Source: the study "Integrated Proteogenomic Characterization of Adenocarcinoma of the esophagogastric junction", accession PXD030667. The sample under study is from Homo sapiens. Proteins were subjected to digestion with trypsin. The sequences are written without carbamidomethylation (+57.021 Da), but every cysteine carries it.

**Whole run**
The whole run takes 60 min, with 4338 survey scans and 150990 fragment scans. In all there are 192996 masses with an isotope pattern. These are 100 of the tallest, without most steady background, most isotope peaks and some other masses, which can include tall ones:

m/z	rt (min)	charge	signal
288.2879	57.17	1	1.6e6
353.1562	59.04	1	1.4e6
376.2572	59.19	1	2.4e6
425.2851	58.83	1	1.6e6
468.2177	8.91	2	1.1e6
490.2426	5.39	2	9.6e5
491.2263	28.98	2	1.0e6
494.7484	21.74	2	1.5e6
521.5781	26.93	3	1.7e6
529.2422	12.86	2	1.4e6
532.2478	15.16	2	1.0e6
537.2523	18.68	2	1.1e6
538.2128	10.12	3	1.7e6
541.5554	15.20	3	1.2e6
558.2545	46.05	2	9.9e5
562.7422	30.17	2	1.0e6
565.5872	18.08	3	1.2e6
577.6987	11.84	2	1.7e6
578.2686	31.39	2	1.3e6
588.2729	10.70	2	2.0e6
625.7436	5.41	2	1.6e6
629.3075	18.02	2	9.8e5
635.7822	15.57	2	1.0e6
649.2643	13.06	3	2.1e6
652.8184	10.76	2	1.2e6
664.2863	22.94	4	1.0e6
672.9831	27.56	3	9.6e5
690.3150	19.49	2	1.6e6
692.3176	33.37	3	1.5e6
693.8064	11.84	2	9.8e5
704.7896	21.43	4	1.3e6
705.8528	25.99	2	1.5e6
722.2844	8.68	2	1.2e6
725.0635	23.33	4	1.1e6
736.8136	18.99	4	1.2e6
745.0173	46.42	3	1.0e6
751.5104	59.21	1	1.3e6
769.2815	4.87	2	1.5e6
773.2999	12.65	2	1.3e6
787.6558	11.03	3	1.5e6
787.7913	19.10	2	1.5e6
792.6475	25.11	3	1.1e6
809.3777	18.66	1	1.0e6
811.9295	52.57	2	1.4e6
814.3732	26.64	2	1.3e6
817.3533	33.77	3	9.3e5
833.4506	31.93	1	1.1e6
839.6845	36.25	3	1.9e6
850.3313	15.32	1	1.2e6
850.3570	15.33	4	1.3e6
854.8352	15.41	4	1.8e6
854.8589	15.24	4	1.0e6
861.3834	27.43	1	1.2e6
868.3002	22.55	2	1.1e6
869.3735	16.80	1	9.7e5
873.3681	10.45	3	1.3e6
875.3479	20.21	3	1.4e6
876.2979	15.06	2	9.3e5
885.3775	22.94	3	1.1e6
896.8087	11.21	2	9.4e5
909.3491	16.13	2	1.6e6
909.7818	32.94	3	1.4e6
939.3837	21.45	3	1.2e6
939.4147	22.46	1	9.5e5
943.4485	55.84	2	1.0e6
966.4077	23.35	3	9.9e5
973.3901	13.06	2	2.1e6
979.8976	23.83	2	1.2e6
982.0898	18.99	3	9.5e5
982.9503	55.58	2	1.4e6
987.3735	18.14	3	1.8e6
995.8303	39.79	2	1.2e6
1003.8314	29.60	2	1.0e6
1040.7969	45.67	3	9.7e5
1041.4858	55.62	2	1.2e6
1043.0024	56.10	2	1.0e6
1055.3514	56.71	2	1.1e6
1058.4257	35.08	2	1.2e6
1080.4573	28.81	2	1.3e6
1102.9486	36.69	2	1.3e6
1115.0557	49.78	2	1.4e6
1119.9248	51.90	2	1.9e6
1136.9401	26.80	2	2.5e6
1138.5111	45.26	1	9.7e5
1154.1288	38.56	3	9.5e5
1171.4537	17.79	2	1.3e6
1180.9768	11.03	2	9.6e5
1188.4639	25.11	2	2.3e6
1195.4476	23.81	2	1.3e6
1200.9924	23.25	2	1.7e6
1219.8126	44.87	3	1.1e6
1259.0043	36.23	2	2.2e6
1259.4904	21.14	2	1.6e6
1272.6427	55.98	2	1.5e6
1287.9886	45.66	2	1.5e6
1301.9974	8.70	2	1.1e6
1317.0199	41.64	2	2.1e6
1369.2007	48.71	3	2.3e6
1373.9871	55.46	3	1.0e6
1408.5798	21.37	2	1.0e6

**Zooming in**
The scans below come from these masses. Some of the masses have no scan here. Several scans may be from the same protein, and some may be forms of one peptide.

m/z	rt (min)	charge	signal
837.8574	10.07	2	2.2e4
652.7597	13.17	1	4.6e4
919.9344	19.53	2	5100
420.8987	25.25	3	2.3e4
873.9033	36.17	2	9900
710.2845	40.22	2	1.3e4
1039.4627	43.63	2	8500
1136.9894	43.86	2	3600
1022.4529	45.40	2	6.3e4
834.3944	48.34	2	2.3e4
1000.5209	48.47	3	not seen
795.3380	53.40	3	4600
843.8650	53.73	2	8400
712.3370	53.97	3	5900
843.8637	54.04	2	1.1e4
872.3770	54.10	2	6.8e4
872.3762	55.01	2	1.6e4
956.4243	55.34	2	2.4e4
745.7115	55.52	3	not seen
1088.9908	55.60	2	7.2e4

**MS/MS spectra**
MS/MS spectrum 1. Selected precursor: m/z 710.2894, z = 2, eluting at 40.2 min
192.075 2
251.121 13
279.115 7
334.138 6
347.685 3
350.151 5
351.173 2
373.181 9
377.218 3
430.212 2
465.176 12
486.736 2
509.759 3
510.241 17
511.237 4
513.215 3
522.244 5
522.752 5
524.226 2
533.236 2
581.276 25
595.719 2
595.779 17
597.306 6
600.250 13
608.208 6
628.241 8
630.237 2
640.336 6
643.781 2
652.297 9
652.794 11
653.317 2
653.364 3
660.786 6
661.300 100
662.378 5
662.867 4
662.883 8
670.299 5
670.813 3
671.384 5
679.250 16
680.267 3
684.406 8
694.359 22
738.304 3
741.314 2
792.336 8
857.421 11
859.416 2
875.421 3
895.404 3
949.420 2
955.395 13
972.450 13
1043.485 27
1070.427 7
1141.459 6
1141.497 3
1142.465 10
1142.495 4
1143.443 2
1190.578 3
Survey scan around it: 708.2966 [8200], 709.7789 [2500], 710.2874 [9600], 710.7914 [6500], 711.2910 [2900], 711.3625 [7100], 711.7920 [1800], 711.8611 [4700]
Hits:
- MFADYLAHES[+79.9663]R (firm)
Protein: Coatomer subunit epsilon (COPE, O14579)
Peak labels: 251.121: a2, 279.115: b2, 334.138: internal FAD, 347.685: y6-H3PO4 2+, 350.151: b3, 373.181: y3-H3PO4, 465.176: b4, 510.241: y4-H3PO4, 522.244: y9-H3PO4 2+, 581.276: y5-H3PO4, 595.779: y10-H3PO4 2+, 608.208: y4, 628.241: b5, 661.300: parent-H3PO4 2+, 679.250: y5, 694.359: y6-H3PO4, 741.314: b6, 792.336: y6, 857.421: y7-H3PO4, 949.420: b8, 955.395: y7, 972.450: y8-H3PO4, 1043.485: y9-H3PO4, 1070.427: y8, 1141.459: y9

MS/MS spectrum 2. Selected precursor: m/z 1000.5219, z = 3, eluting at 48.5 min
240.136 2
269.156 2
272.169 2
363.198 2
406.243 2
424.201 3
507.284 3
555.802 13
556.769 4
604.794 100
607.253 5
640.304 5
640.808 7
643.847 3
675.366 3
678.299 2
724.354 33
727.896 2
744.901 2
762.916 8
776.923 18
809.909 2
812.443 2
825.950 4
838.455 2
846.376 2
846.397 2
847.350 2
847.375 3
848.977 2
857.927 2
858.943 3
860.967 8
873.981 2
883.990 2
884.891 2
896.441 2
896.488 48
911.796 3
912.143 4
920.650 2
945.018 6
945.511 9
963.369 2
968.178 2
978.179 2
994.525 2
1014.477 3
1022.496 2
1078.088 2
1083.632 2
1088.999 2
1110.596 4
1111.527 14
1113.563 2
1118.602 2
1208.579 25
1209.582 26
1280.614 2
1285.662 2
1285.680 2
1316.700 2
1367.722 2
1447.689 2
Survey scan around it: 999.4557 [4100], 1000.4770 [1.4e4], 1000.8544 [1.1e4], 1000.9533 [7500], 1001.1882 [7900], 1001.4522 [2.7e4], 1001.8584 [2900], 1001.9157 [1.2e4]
Hits:
- APVPAPGLRPEEAPGLPAAPPPAPAAPAS[+79.9663]PR (good)
Protein: Forkhead box protein Q1 (FOXQ1, Q9C009)
Peak labels: 240.136: internal PAA, 272.169: y2, 507.284: y11-H3PO4 2+, 555.802: y12-H3PO4 2+, 604.794: y12 2+, 607.253: y5, 640.304: y13 2+, 640.808: y13 2+ 13C, 675.366: y15-H3PO4 2+, 678.299: y6, 724.354: y15 2+, 776.923: b16 2+, 846.397: y8, 857.927: y18 2+, 860.967: b18 2+, 896.488: b19 2+, 945.018: b20 2+, 994.525: parent-H2O 3+, 1014.477: y10, 1022.496: y21 2+, 1110.596: y12-H3PO4, 1111.527: y11, 1208.579: y12, 1209.582: y12 13C, 1285.680: b13, 1447.689: y15

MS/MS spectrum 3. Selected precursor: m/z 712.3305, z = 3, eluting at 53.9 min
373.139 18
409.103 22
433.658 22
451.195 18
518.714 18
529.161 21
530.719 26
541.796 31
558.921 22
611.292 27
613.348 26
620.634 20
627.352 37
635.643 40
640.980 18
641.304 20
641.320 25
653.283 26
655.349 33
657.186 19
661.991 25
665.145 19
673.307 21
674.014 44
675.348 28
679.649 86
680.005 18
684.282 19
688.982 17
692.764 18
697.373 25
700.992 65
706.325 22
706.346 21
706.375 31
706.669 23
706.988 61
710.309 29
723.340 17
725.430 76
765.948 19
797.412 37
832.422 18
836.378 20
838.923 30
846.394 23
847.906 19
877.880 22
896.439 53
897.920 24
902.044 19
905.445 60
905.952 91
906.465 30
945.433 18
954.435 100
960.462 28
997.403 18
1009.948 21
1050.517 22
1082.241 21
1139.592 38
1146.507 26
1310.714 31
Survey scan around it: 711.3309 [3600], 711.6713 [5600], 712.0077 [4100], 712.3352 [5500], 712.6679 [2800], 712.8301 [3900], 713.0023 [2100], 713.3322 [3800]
Hits:
- VQDTS[+79.9663]NTGLGEDIIHQLSK (tentative)
- VQDTSNT[+79.9663]GLGEDIIHQLSK (speculative)
Protein: WD repeat-containing protein 75 (WDR75, Q8IWA0)
Peak labels (top candidate): 541.796: y9 2+, 655.349: y12 2+, 697.373: y13-NH3 2+, 706.325: parent-H2O 3+, 706.669: parent-NH3 3+, 725.430: y6, 797.412: y15-H3PO4 2+, 846.394: y15 2+, 905.445: y17-H3PO4 2+, 905.952: y17-H3PO4 2+ 13C, 945.433: y17-H2O 2+, 954.435: y17 2+, 1009.948: y18-NH3 2+, 1139.592: y10

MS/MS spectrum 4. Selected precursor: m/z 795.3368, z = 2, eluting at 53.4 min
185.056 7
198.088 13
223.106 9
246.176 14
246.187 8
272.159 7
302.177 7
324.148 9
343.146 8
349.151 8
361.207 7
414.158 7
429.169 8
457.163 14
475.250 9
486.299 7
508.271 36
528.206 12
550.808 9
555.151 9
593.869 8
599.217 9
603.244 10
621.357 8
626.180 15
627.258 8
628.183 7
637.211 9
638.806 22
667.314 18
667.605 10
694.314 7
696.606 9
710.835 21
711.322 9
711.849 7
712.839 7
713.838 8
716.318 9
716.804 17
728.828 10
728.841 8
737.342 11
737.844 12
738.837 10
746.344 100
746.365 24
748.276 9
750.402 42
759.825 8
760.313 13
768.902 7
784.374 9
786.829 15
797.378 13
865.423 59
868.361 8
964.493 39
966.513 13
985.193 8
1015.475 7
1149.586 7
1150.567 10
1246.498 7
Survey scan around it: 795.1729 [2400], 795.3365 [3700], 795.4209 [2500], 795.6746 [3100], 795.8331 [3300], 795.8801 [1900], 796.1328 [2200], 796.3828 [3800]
Hits:
- ASGGS[+79.9663]GEVDELFDVK (firm)
Protein: Coatomer subunit epsilon (COPE, O14579)
Peak labels: 198.088: b3-H2O, 246.176: y2, 361.207: y3, 475.250: internal LFDV, 508.271: y4, 528.206: b7-H3PO4, 621.357: y5, 626.180: b7, 638.806: y12-H3PO4 2+, 667.314: y13-H3PO4 2+, 710.835: y14-H3PO4 2+, 716.318: y13 2+, 746.344: parent-H3PO4 2+, 750.402: y6, 759.825: y14 2+, 786.829: parent-NH3 2+, 865.423: y7, 964.493: y8, 1150.567: y10, 1246.498: b13-H3PO4

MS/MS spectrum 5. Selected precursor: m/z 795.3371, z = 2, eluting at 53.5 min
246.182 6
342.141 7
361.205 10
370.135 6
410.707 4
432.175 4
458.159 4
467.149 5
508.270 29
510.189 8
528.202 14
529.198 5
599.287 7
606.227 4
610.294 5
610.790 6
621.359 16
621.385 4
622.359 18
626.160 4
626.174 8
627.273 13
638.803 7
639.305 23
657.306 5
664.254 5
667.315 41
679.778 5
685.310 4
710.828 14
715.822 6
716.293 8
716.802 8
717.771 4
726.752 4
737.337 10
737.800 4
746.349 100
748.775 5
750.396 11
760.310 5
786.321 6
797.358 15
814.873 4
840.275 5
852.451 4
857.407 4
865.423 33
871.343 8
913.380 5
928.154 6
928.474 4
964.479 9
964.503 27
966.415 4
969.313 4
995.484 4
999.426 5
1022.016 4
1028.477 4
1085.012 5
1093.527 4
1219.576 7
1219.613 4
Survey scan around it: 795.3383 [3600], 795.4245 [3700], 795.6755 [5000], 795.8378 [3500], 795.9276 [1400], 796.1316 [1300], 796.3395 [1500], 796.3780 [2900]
Same precursor as scan 4 and at about the same time. Shared peaks include that scan's b7, y2, y3, y4, y5, y6, y7 and y8.
Hits:
- ASGGS[+79.9663]GEVDELFDVK (firm)
Protein: Coatomer subunit epsilon (COPE, O14579)
Peak labels: 246.182: y2, 342.141: b5-H3PO4, 361.205: y3, 508.270: y4, 528.202: b7-H3PO4, 610.294: y11-H3PO4 2+, 610.790: y11-H3PO4 2+ 13C, 621.359: y5, 626.174: b7, 627.273: b8-H3PO4, 638.803: y12-H3PO4 2+, 667.315: y13-H3PO4 2+, 710.828: y14-H3PO4 2+, 716.293: y13 2+, 746.349: parent-H3PO4 2+, 750.396: y6, 786.321: parent-H2O 2+, 840.275: b9, 865.423: y7, 871.343: b10-H3PO4, 964.503: y8, 969.313: b10, 1093.527: y9, 1219.576: y11-H3PO4

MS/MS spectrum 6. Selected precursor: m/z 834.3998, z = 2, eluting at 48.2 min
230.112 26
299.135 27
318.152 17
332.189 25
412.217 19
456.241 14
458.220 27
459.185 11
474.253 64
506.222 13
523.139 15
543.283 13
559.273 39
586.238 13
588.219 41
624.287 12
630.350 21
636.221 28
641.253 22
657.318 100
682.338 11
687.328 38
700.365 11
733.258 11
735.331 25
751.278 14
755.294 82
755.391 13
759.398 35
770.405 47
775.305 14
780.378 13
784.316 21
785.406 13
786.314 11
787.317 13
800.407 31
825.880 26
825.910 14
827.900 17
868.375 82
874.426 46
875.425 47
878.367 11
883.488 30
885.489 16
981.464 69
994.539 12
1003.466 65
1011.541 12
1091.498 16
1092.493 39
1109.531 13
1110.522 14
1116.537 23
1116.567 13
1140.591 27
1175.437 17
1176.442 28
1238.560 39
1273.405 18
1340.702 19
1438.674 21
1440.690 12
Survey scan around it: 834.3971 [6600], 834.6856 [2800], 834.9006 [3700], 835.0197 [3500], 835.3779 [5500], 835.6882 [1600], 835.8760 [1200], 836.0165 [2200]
Hits:
- TQSLEQLLNS[+79.9663]PETK (firm)
Protein: GRIP and coiled-coil domain-containing protein 2 (GCC2, Q8IWJ2)
Peak labels: 230.112: b2, 299.135: b3-H2O, 412.217: b4-H2O, 456.241: y4-H2O, 458.220: internal QSLE, 474.253: y4, 543.283: y5-H3PO4, 559.273: b5, 641.253: y5, 657.318: y6-H3PO4, 687.328: b6, 755.294: y6, 770.405: y7-H3PO4, 785.406: parent-H3PO4 2+, 800.407: b7, 825.880: parent-NH3 2+, 868.375: y7, 883.488: y8-H3PO4, 981.464: y8, 1011.541: y9-H3PO4, 1091.498: y9-H2O, 1092.493: y9-NH3, 1109.531: y9, 1140.591: y10-H3PO4, 1238.560: y10, 1340.702: y12-H3PO4, 1438.674: y12

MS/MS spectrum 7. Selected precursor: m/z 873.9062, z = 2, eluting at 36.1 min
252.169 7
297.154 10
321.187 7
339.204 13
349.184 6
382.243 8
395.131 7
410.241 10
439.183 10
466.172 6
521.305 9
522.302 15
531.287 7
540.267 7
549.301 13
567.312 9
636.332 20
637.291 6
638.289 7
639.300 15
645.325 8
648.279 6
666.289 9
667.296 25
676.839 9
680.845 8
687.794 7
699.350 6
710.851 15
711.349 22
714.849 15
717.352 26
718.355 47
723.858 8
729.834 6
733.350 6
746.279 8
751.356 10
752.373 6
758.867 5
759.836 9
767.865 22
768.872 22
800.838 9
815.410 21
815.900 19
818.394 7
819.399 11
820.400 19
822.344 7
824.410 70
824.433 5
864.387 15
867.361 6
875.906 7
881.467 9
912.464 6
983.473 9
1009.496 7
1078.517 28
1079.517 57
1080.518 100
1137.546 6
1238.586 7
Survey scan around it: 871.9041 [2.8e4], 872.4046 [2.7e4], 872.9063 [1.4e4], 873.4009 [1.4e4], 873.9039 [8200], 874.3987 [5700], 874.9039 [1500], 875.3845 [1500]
Hits:
- INS[+79.9663]LTEEKDDFINK via the M+1 peak (firm)
Protein: GRIP and coiled-coil domain-containing protein 2 (GCC2, Q8IWJ2)
Peak labels: 297.154: b3-H3PO4, 395.131: b3, 410.241: b4-H3PO4, 521.305: y4, 636.332: y5, 710.851: y12-H3PO4 2+, 711.349: y12-H3PO4 2+ 13C, 733.350: y6-H2O, 751.356: y6, 759.836: y12 2+, 767.865: y13-H3PO4 2+, 824.410: parent-H3PO4 2+, 864.387: parent-H2O 2+, 1137.546: y9, 1238.586: y10

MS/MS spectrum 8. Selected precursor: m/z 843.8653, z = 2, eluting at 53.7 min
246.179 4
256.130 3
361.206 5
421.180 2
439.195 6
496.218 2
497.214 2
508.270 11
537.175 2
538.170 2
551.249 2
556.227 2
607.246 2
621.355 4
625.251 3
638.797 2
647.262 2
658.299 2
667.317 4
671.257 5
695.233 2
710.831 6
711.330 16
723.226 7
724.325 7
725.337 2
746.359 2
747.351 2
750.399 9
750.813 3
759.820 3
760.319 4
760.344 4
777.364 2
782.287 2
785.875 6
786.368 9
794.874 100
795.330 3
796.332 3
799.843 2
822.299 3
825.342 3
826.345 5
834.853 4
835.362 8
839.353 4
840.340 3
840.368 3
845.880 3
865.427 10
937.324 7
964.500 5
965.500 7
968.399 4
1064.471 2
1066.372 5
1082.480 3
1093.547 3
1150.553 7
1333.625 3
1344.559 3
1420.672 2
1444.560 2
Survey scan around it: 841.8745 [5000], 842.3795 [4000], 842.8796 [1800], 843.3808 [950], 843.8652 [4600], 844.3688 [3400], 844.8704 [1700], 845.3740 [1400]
Compared with scan 5, the neutral mass is about 97.06 Da heavier. Shared peaks include that scan's y2, y3, y4, y5, y6, y7, y8 and y9. Shifted by that mass: scan 5's b7 to 723.226 (b8 here), b9 to 937.324 (b10 here), b10 to 1066.372 (b11 here).
Hits:
- PASGGS[+79.9663]GEVDELFDVK (good)
- PAS[+79.9663]GGSGEVDELFDVK (speculative)
Protein: Coatomer subunit epsilon (COPE, O14579)
Peak labels (top candidate): 246.179: y2, 256.130: b3, 361.206: y3, 439.195: b6-H3PO4, 496.218: b7-H3PO4, 508.270: y4, 537.175: b6, 621.355: y5, 625.251: b8-H3PO4, 638.797: y12-H3PO4 2+, 667.317: y13-H3PO4 2+, 695.233: a8, 710.831: y14-H3PO4 2+, 723.226: b8, 724.325: b9-H3PO4, 746.359: y15-H3PO4 2+, 750.399: y6, 750.813: y14-H2O 2+, 759.820: y14 2+, 760.319: y14 2+ 13C, 794.874: parent-H3PO4 2+, 795.330: y15 2+, 822.299: b9, 834.853: parent-H2O 2+, 835.362: parent-NH3 2+, 839.353: b10-H3PO4, 865.427: y7, 937.324: b10, 964.500: y8, 968.399: b11-H3PO4, 1066.372: b11, 1093.547: y9, 1150.553: y10, 1333.625: y13-H3PO4, 1420.672: y14-H3PO4

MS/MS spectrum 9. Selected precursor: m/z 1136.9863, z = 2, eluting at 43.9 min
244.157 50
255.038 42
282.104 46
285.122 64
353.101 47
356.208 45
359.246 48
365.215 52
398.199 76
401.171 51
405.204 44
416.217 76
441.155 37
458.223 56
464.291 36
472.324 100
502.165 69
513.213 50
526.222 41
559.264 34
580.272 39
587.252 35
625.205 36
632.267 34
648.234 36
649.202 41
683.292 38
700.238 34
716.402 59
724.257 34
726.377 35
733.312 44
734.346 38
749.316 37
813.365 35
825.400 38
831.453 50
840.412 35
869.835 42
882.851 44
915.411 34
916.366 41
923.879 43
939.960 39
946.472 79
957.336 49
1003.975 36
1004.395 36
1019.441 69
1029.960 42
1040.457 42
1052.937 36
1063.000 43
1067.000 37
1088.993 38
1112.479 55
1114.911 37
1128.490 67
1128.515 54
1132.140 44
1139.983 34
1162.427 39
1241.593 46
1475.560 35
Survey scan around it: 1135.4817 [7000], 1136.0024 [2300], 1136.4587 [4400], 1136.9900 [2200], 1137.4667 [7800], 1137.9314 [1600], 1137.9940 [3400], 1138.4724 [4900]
Hits:
- NSTLQCETINS[+79.9663]DNEDLLAR (fair)
- NSTLQCET[+79.9663]INSDNEDLLAR (speculative)
Protein: GRIP and coiled-coil domain-containing protein 2 (GCC2, Q8IWJ2)
Peak labels (top candidate): 285.122: b3-H2O, 359.246: y3, 398.199: b4-H2O, 416.217: b4, 472.324: y4, 716.402: y6, 1112.479: y9, 1128.490: parent-NH3 2+, 1128.515: y10-H3PO4

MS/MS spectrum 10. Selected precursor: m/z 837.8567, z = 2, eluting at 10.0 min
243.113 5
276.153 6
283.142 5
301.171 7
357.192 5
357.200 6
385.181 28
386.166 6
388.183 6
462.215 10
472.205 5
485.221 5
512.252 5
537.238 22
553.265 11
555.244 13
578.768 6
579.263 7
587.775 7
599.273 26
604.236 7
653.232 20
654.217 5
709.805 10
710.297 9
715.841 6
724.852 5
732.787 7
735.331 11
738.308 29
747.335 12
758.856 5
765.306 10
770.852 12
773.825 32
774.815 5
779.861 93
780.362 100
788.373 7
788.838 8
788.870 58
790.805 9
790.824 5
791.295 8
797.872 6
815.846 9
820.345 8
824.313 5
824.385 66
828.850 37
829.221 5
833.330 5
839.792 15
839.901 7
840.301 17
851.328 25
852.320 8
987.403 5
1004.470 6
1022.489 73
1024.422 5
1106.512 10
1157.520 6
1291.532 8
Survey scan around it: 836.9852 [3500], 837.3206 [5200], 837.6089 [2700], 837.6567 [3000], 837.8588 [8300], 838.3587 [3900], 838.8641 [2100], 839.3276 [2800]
Hits:
- GAAGGAST[+79.9663]PTPQHGEEK (good)
Protein: Leucine zipper putative tumor suppressor 3 (LZTS3, O60299)
Peak labels: 276.153: y2, 385.181: b6, 462.215: y4, 472.205: b7, 553.265: y10-H3PO4 2+, 555.244: b8-H3PO4, 599.273: y5, 653.232: b8, 709.805: y13 2+, 710.297: y6-NH3, 724.852: y15-H3PO4 2+, 738.308: y14 2+, 765.306: y15-NH3 2+, 773.825: y15 2+, 788.870: parent-H3PO4 2+, 824.385: y7, 828.850: parent-H2O 2+, 833.330: b10-H2O, 851.328: b10, 1004.470: y9-H2O, 1022.489: y9

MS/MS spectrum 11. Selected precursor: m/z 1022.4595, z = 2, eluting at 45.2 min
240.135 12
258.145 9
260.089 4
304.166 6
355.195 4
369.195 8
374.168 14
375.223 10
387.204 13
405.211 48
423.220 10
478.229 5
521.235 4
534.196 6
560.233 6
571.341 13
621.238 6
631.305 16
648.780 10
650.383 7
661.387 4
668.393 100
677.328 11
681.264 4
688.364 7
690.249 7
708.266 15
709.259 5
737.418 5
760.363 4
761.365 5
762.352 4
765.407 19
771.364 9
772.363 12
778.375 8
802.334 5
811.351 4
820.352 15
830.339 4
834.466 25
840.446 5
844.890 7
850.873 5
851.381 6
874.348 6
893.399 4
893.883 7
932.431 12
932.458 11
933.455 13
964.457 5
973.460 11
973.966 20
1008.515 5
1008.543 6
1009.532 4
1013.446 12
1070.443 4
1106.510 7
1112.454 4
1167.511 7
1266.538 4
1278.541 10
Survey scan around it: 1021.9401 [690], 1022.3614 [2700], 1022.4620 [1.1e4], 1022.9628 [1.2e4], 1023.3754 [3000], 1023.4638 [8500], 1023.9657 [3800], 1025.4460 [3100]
Hits:
- EKFPEFCSSPS[+79.9663]PPVEVK (firm)
Protein: Integrator complex subunit 3 (INTS3, Q68E01)
Peak labels: 240.135: b2-H2O, 258.145: b2, 374.168: internal FPE, 375.223: y3, 387.204: b3-H2O, 405.211: b3, 423.220: internal PPVE, 521.235: internal FPEF, 534.196: internal PEFC, 571.341: y5, 631.305: b5, 650.383: y6-H2O, 668.393: y6, 708.266: internal PEFCSS, 737.418: y7-H3PO4, 760.363: b6-H2O, 771.364: y14-H3PO4 2+, 778.375: b6, 811.351: y14-H2O 2+, 820.352: y14 2+, 834.466: y8-H3PO4, 844.890: y15-H3PO4 2+, 850.873: b15-H3PO4 2+, 851.381: b15-H3PO4 2+ 13C, 893.883: y15 2+, 932.458: y8, 933.455: y8 13C, 973.460: parent-H3PO4 2+, 973.966: parent-H3PO4 2+ 13C, 1008.543: y10-H3PO4, 1013.446: parent-H2O 2+, 1106.510: y10, 1112.454: b9, 1266.538: y11, 1278.541: b11-H3PO4

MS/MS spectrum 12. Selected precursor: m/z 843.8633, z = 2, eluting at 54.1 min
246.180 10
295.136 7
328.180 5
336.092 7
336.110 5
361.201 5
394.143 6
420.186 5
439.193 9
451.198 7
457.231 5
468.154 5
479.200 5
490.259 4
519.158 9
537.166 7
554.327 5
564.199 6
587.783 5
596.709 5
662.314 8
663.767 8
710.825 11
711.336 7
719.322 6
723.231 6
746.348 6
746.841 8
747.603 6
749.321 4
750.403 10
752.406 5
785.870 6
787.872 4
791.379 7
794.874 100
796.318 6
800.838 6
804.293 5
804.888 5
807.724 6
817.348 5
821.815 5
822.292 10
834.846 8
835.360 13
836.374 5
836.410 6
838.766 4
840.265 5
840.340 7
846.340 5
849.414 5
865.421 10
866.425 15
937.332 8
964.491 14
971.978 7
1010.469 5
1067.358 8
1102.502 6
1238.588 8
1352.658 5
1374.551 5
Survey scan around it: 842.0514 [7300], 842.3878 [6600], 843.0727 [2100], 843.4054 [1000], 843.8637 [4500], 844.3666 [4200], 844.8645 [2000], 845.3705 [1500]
Same precursor as scan 8 and at about the same time. A modification may sit on another residue here, which would move the fragments between the two sites. The peaks in common include that scan's b8, b9, b10, y2, y3, y6, y7 and y8.
Hits:
- PAS[+79.9663]GGSGEVDELFDVK (fair)
- PASGGS[+79.9663]GEVDELFDVK (speculative)
Protein: Coatomer subunit epsilon (COPE, O14579)
Peak labels (top candidate): 246.180: y2, 295.136: b4-H3PO4, 336.092: b3, 361.201: y3, 439.193: b6-H3PO4, 490.259: y4-H2O, 519.158: b6-H2O, 537.166: b6, 710.825: y14-H3PO4 2+, 723.231: b8, 746.348: y15-H3PO4 2+, 750.403: y6, 794.874: parent-H3PO4 2+, 804.293: b9-H2O, 822.292: b9, 834.846: parent-H2O 2+, 835.360: parent-NH3 2+, 865.421: y7, 937.332: b10, 964.491: y8

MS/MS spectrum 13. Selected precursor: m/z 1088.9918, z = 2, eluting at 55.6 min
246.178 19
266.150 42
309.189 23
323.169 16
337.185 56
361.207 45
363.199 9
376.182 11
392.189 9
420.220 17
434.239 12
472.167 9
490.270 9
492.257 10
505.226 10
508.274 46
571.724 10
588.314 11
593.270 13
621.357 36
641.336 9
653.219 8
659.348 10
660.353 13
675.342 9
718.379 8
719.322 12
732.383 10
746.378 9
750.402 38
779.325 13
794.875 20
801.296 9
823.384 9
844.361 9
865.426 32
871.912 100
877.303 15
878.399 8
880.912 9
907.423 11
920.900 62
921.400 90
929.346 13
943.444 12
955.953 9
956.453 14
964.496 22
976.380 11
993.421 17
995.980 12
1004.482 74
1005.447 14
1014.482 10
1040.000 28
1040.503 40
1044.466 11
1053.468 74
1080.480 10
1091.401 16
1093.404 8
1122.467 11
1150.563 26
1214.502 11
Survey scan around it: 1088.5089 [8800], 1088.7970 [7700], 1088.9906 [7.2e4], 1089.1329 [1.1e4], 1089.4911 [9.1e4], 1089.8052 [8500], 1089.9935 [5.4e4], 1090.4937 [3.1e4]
Compared with scan 8, this peptide measures about 490.25 Da heavier. Shared peaks include that scan's y2, y3, y4, y5, y6, y7, y8 and y10. Moved by the same mass: scan 8's b3 to 746.378 (b9 here).
Hits:
- APPAPGPASGGS[+79.9663]GEVDELFDVK (fair)
- APPAPGPAS[+79.9663]GGSGEVDELFDVK (speculative)
Protein: Coatomer subunit epsilon (COPE, O14579)
Peak labels (top candidate): 246.178: y2, 266.150: b3, 309.189: a4, 323.169: internal PAPG, 337.185: b4, 361.207: y3, 363.199: internal PPAP, 376.182: internal LFD, 420.220: internal PPAPG, 434.239: b5, 490.270: y4-H2O, 505.226: internal DELF, 508.274: y4, 588.314: b7, 621.357: y5, 641.336: b8-H2O, 659.348: b8, 732.383: y6-H2O, 746.378: b9, 750.402: y6, 794.875: y16-H3PO4 2+, 823.384: y17-H3PO4 2+, 865.426: y7, 871.912: y18-H3PO4 2+, 907.423: y19-H3PO4 2+, 920.900: y18 2+, 921.400: y18 2+ 13C, 955.953: y20-H3PO4 2+, 956.453: y20-H3PO4 2+ 13C, 964.496: y8, 1004.482: y21-H3PO4 2+, 1040.000: parent-H3PO4 2+, 1040.503: parent-H3PO4 2+ 13C, 1044.466: y21-H2O 2+, 1053.468: y21 2+, 1080.480: parent-NH3 2+, 1150.563: y10

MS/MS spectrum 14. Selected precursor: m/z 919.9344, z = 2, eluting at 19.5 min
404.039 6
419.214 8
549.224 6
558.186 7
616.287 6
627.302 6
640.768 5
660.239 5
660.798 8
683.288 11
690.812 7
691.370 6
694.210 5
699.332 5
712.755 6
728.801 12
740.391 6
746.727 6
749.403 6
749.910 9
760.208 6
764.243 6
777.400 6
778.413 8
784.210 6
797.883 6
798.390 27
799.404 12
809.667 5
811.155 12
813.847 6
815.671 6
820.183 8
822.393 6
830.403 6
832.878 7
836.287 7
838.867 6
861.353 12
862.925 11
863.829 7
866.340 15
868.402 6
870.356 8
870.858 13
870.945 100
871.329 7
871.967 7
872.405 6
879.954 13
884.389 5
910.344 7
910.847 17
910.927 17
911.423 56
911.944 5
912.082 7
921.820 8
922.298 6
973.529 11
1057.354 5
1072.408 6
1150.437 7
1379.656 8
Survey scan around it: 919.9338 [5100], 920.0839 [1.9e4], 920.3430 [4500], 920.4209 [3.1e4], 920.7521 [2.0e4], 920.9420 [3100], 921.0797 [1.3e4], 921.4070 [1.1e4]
Hits:
- NEPTTRS[+79.9663]PVSSQQSLK (fair)
Protein: GRIP and coiled-coil domain-containing protein 2 (GCC2, Q8IWJ2), if the peptide is right
Peak labels: 699.332: b6, 749.403: y14-H3PO4 2+, 749.910: y14-H3PO4 2+ 13C, 777.400: y7, 797.883: b15-H3PO4 2+, 798.390: y14 2+, 862.925: y15 2+, 866.340: b7, 870.945: parent-H3PO4 2+, 910.927: parent-H2O 2+, 911.423: parent-NH3 2+, 973.529: y9, 1379.656: y12-H2O

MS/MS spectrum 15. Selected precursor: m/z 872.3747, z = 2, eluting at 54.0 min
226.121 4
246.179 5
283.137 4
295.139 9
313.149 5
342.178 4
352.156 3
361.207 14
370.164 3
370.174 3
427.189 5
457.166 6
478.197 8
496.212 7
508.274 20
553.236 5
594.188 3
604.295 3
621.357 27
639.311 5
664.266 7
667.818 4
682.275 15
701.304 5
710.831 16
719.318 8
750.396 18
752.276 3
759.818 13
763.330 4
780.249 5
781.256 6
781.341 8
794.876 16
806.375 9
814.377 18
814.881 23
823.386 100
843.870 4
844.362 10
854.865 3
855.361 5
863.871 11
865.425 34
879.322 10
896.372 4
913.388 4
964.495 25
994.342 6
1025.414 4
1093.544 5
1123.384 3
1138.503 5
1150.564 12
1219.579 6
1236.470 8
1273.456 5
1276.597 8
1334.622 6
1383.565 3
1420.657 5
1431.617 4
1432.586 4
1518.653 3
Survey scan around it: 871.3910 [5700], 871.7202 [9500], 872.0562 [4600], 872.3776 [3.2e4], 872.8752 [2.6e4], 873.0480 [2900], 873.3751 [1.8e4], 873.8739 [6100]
Against scan 8, this peptide measures about 57.02 Da heavier. The peaks in common include scan 8's y4, y5, y6, y7, y8, y9, y10 and y14 2+. Moved by the same mass: that scan's b3 to 313.149 (b4 here), b6 to 594.188 (b7 here), b8 to 780.249 (b9 here), b9 to 879.322 (b10 here), b10 to 994.342 (b11 here).
Hits:
- GPASGGS[+79.9663]GEVDELFDVK (firm)
Protein: Coatomer subunit epsilon (COPE, O14579)
Peak labels: 226.121: b3, 246.179: y2, 295.139: b4-H2O, 313.149: b4, 342.178: a5, 352.156: b5-H2O, 361.207: y3, 370.174: b5, 427.189: b6, 496.212: b7-H3PO4, 508.274: y4, 553.236: b8-H3PO4, 594.188: b7, 621.357: y5, 682.275: b9-H3PO4, 710.831: y14-H3PO4 2+, 750.396: y6, 759.818: y14 2+, 780.249: b9, 781.341: b10-H3PO4, 794.876: y16-H3PO4 2+, 823.386: parent-H3PO4 2+, 843.870: y16 2+, 863.871: parent-NH3 2+, 865.425: y7, 879.322: b10, 896.372: b11-H3PO4, 964.495: y8, 994.342: b11, 1025.414: b12-H3PO4, 1093.544: y9, 1123.384: b12, 1138.503: b13-H3PO4, 1150.564: y10, 1219.579: y11-H3PO4, 1236.470: b13, 1276.597: y12-H3PO4, 1383.565: b14, 1420.657: y14-H3PO4, 1431.617: y13, 1518.653: y14

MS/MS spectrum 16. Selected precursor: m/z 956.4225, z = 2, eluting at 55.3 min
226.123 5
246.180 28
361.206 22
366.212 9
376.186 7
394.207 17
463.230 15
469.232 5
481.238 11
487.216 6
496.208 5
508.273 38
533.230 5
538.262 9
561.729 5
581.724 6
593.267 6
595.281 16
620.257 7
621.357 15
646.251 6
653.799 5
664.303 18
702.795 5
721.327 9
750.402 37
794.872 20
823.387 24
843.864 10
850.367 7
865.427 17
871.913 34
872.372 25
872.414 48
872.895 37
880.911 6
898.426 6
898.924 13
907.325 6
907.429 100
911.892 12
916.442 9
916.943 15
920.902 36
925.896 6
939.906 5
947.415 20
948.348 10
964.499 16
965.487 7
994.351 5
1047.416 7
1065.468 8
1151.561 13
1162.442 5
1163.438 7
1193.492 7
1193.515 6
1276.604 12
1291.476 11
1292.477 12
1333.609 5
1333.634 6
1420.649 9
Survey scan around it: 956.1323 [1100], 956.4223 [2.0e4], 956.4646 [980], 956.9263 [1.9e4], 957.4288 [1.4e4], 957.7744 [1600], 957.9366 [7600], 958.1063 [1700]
Relative to scan 15, the neutral mass is about 168.10 Da heavier. Recurring here: that scan's y2, y3, y4, y5, y6, y7, y8 and y16 2+. Moved by the same mass: that scan's b3 to 394.207 (b5 here), b4 to 481.238 (b6 here), b5 to 538.262 (b7 here), b6 to 595.281 (b8 here), b9 to 948.348 (b11 here).
Hits:
- APGPASGGS[+79.9663]GEVDELFDVK (firm)
Protein: Coatomer subunit epsilon (COPE, O14579)
Peak labels: 246.180: y2, 361.206: y3, 366.212: a5, 376.186: internal LFD, 394.207: b5, 463.230: b6-H2O, 481.238: b6, 508.273: y4, 538.262: b7, 595.281: b8, 621.357: y5, 664.303: b9-H3PO4, 721.327: b10-H3PO4, 750.402: y6, 794.872: y16-H3PO4 2+, 823.387: y17-H3PO4 2+, 843.864: y16 2+, 850.367: b11-H3PO4, 865.427: y7, 871.913: y18-H3PO4 2+, 872.372: y17 2+, 872.414: y18-H3PO4 2+ 13C, 907.429: parent-H3PO4 2+, 911.892: y18-H2O 2+, 920.902: y18 2+, 947.415: parent-H2O 2+, 948.348: b11, 964.499: y8, 1047.416: b12, 1162.442: b13, 1193.515: b14-H3PO4, 1276.604: y12-H3PO4, 1291.476: b14, 1292.477: b14 13C, 1333.634: y13-H3PO4, 1420.649: y14-H3PO4

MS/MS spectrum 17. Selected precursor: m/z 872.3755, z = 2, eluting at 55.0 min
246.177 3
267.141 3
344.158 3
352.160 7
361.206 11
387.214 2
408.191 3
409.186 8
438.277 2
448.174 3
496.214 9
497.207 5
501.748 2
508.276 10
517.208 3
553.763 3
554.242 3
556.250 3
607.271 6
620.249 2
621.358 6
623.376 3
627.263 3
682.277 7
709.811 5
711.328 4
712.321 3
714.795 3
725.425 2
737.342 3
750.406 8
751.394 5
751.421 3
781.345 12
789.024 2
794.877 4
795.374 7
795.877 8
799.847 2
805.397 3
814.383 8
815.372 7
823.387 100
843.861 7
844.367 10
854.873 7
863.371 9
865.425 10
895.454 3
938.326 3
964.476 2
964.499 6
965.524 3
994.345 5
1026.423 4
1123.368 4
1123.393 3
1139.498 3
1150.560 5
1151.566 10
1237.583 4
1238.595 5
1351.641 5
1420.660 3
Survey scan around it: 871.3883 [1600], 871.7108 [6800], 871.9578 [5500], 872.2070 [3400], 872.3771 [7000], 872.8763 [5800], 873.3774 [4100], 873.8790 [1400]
The same precursor as scan 15. A modification may sit on another residue here, which would move the fragments between the two sites. The peaks in common include that scan's y3, y4, y5, y6, y7, y8, y10 and y16 2+.
Hits:
- GPAS[+79.9663]GGSGEVDELFDVK (firm)
Protein: Coatomer subunit epsilon (COPE, O14579)
Peak labels: 246.177: y2, 352.160: b5-H3PO4, 361.206: y3, 409.186: b6-H3PO4, 496.214: b7-H3PO4, 508.276: y4, 621.358: y5, 682.277: b9-H3PO4, 750.406: y6, 781.345: b10-H3PO4, 794.877: y16-H3PO4 2+, 795.374: y16-H3PO4 2+ 13C, 795.877: y16-H3PO4 2+ 13C2, 823.387: parent-H3PO4 2+, 843.861: y16 2+, 844.367: y16 2+ 13C, 863.371: parent-H2O 2+, 865.425: y7, 964.499: y8, 994.345: b11, 1123.393: b12, 1150.560: y10, 1237.583: y11, 1238.595: y11 13C, 1351.641: y13, 1420.660: y14-H3PO4

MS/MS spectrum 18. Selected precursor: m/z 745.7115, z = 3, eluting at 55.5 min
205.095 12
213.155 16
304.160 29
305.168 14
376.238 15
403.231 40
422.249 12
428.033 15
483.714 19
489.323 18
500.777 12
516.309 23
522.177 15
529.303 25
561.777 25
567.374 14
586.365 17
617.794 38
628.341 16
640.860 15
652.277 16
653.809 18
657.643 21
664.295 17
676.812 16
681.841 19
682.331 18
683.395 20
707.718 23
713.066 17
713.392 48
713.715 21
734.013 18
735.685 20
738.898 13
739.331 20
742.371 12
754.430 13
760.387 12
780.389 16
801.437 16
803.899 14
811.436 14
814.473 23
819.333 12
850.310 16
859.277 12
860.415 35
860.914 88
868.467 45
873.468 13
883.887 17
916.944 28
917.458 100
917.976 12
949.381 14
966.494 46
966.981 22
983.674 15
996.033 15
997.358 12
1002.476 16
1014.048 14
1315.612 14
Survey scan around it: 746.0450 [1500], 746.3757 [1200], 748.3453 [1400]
Hits:
- FGVVLDEIKPSS[+79.9663]APELQAVR (tentative)
- FGVVLDEIKPS[+79.9663]SAPELQAVR (speculative)
Protein: Coatomer subunit epsilon (COPE, O14579)
Peak labels (top candidate): 205.095: b2, 304.160: b3, 403.231: b4, 516.309: b5, 586.365: y5, 617.794: y11 2+, 681.841: y12 2+, 713.066: parent-H3PO4 3+, 742.371: b7-H2O, 760.387: b7, 811.436: y15-H3PO4 2+, 860.415: y15 2+, 873.468: b8, 916.944: y16 2+, 966.494: y17 2+

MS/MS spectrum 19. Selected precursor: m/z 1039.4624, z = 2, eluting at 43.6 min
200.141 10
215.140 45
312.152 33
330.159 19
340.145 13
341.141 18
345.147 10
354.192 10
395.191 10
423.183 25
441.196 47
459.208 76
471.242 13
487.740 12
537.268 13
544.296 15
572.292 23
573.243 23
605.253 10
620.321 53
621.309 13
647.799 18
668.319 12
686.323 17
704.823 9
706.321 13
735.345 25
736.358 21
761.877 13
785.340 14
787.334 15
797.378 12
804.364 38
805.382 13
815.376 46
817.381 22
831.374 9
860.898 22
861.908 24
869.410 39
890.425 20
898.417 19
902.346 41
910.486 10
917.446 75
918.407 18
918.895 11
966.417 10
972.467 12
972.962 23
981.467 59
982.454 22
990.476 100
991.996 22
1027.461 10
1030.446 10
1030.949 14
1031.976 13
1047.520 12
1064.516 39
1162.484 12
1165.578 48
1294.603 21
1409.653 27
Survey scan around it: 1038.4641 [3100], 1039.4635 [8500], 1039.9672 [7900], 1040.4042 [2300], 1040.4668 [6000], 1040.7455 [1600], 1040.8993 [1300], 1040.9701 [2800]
Hits:
- EISELNETFLS[+79.9663]DSEKEK (firm)
Protein: GRIP and coiled-coil domain-containing protein 2 (GCC2, Q8IWJ2)
Peak labels: 215.140: a2, 312.152: b3-H2O, 441.196: b4-H2O, 459.208: b4, 544.296: a5, 572.292: b5, 573.243: y9-NH3 2+, 620.321: y5, 647.799: y11-H3PO4 2+, 668.319: b6-H2O, 686.323: b6, 704.823: y12-H3PO4 2+, 735.345: y6, 797.378: b7-H2O, 804.364: y7-H3PO4, 815.376: b7, 869.410: y15-H3PO4 2+, 898.417: b8-H2O, 902.346: y7, 917.446: y8-H3PO4, 918.407: y15 2+, 966.417: b16 2+, 990.476: parent-H3PO4 2+, 1030.446: parent-H2O 2+, 1030.949: parent-NH3 2+, 1064.516: y9-H3PO4, 1162.484: y9, 1165.578: y10-H3PO4, 1294.603: y11-H3PO4

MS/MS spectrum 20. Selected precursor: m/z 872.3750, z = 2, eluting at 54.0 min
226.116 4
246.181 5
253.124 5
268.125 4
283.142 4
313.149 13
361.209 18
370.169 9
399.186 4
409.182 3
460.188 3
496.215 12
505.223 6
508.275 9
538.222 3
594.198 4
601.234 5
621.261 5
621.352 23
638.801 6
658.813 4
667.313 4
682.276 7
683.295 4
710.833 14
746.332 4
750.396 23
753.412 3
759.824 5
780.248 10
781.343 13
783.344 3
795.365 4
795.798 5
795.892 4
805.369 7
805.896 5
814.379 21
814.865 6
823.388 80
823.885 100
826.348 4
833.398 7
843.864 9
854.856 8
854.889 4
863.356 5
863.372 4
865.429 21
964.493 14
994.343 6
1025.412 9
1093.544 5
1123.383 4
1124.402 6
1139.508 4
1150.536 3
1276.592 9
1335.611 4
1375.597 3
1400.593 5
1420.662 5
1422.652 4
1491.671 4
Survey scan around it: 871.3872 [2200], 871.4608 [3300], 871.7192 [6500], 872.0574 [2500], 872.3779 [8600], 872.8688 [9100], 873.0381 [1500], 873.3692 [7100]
The same precursor as scan 15 and at about the same time. Recurring here: scan 15's y4, y5, y6, y7, y8, y9, y14 2+ and y16 2+.
Hits:
- GPASGGS[+79.9663]GEVDELFDVK (firm)
Protein: Coatomer subunit epsilon (COPE, O14579)
Peak labels: 226.116: b3, 246.181: y2, 313.149: b4, 361.209: y3, 370.169: b5, 409.182: b6-H2O, 496.215: b7-H3PO4, 508.275: y4, 594.198: b7, 621.352: y5, 638.801: y12-H3PO4 2+, 667.313: y13-H3PO4 2+, 682.276: b9-H3PO4, 710.833: y14-H3PO4 2+, 750.396: y6, 759.824: y14 2+, 780.248: b9, 781.343: b10-H3PO4, 823.388: parent-H3PO4 2+, 823.885: parent-H3PO4 2+ 13C, 843.864: y16 2+, 863.372: parent-H2O 2+, 865.429: y7, 964.493: y8, 994.343: b11, 1025.412: b12-H3PO4, 1093.544: y9, 1123.383: b12, 1276.592: y12-H3PO4, 1400.593: b15-H3PO4, 1420.662: y14-H3PO4, 1491.671: y15-H3PO4

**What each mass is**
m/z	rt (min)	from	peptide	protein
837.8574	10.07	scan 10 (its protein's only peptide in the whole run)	GAAGGAST[+79.9663]PTPQHGEEK	LZTS3 (rests on one peptide)
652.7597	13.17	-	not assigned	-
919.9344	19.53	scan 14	NEPTTRS[+79.9663]PVSSQQSLK (uncertain)	GCC2, if the peptide is right
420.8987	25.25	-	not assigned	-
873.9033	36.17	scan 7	INS[+79.9663]LTEEKDDFINK via the M+1 peak	GCC2
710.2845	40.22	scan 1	MFADYLAHES[+79.9663]R	COPE
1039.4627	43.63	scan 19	EISELNETFLS[+79.9663]DSEKEK	GCC2
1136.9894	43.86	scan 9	NSTLQCETINS[+79.9663]DNEDLLAR (site uncertain)	GCC2
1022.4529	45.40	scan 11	EKFPEFCSSPS[+79.9663]PPVEVK	INTS3
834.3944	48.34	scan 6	TQSLEQLLNS[+79.9663]PETK	GCC2
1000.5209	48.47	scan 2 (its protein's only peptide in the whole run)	APVPAPGLRPEEAPGLPAAPPPAPAAPAS[+79.9663]PR	FOXQ1 (rests on one peptide)
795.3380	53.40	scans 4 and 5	ASGGS[+79.9663]GEVDELFDVK	COPE
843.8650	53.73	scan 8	PASGGS[+79.9663]GEVDELFDVK (site uncertain)	COPE
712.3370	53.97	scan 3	VQDTS[+79.9663]NTGLGEDIIHQLSK (site uncertain)	WDR75
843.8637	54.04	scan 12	PAS[+79.9663]GGSGEVDELFDVK (site uncertain)	COPE
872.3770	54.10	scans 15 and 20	GPASGGS[+79.9663]GEVDELFDVK	COPE
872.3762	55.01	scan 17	GPAS[+79.9663]GGSGEVDELFDVK	COPE
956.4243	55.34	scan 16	APGPASGGS[+79.9663]GEVDELFDVK	COPE
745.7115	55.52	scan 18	FGVVLDEIKPSS[+79.9663]APELQAVR (site uncertain)	COPE
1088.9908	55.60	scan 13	APPAPGPASGGS[+79.9663]GEVDELFDVK (site uncertain)	COPE

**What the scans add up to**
- Scans 1, 4, 5, 8, 12, 13, 15, 16, 17, 18 and 20: 7 peptides of Coatomer subunit epsilon (COPE, O14579). These scans cover residues 2-23 and 66-96 of its 308 residues.
- Scans 6, 7, 9 and 19: 4 peptides of GRIP and coiled-coil domain-containing protein 2 (GCC2, Q8IWJ2). These scans cover residues 436-452, 589-602, 1056-1074 and 1533-1546 of its 1684 residues. Scan 14 may belong here too.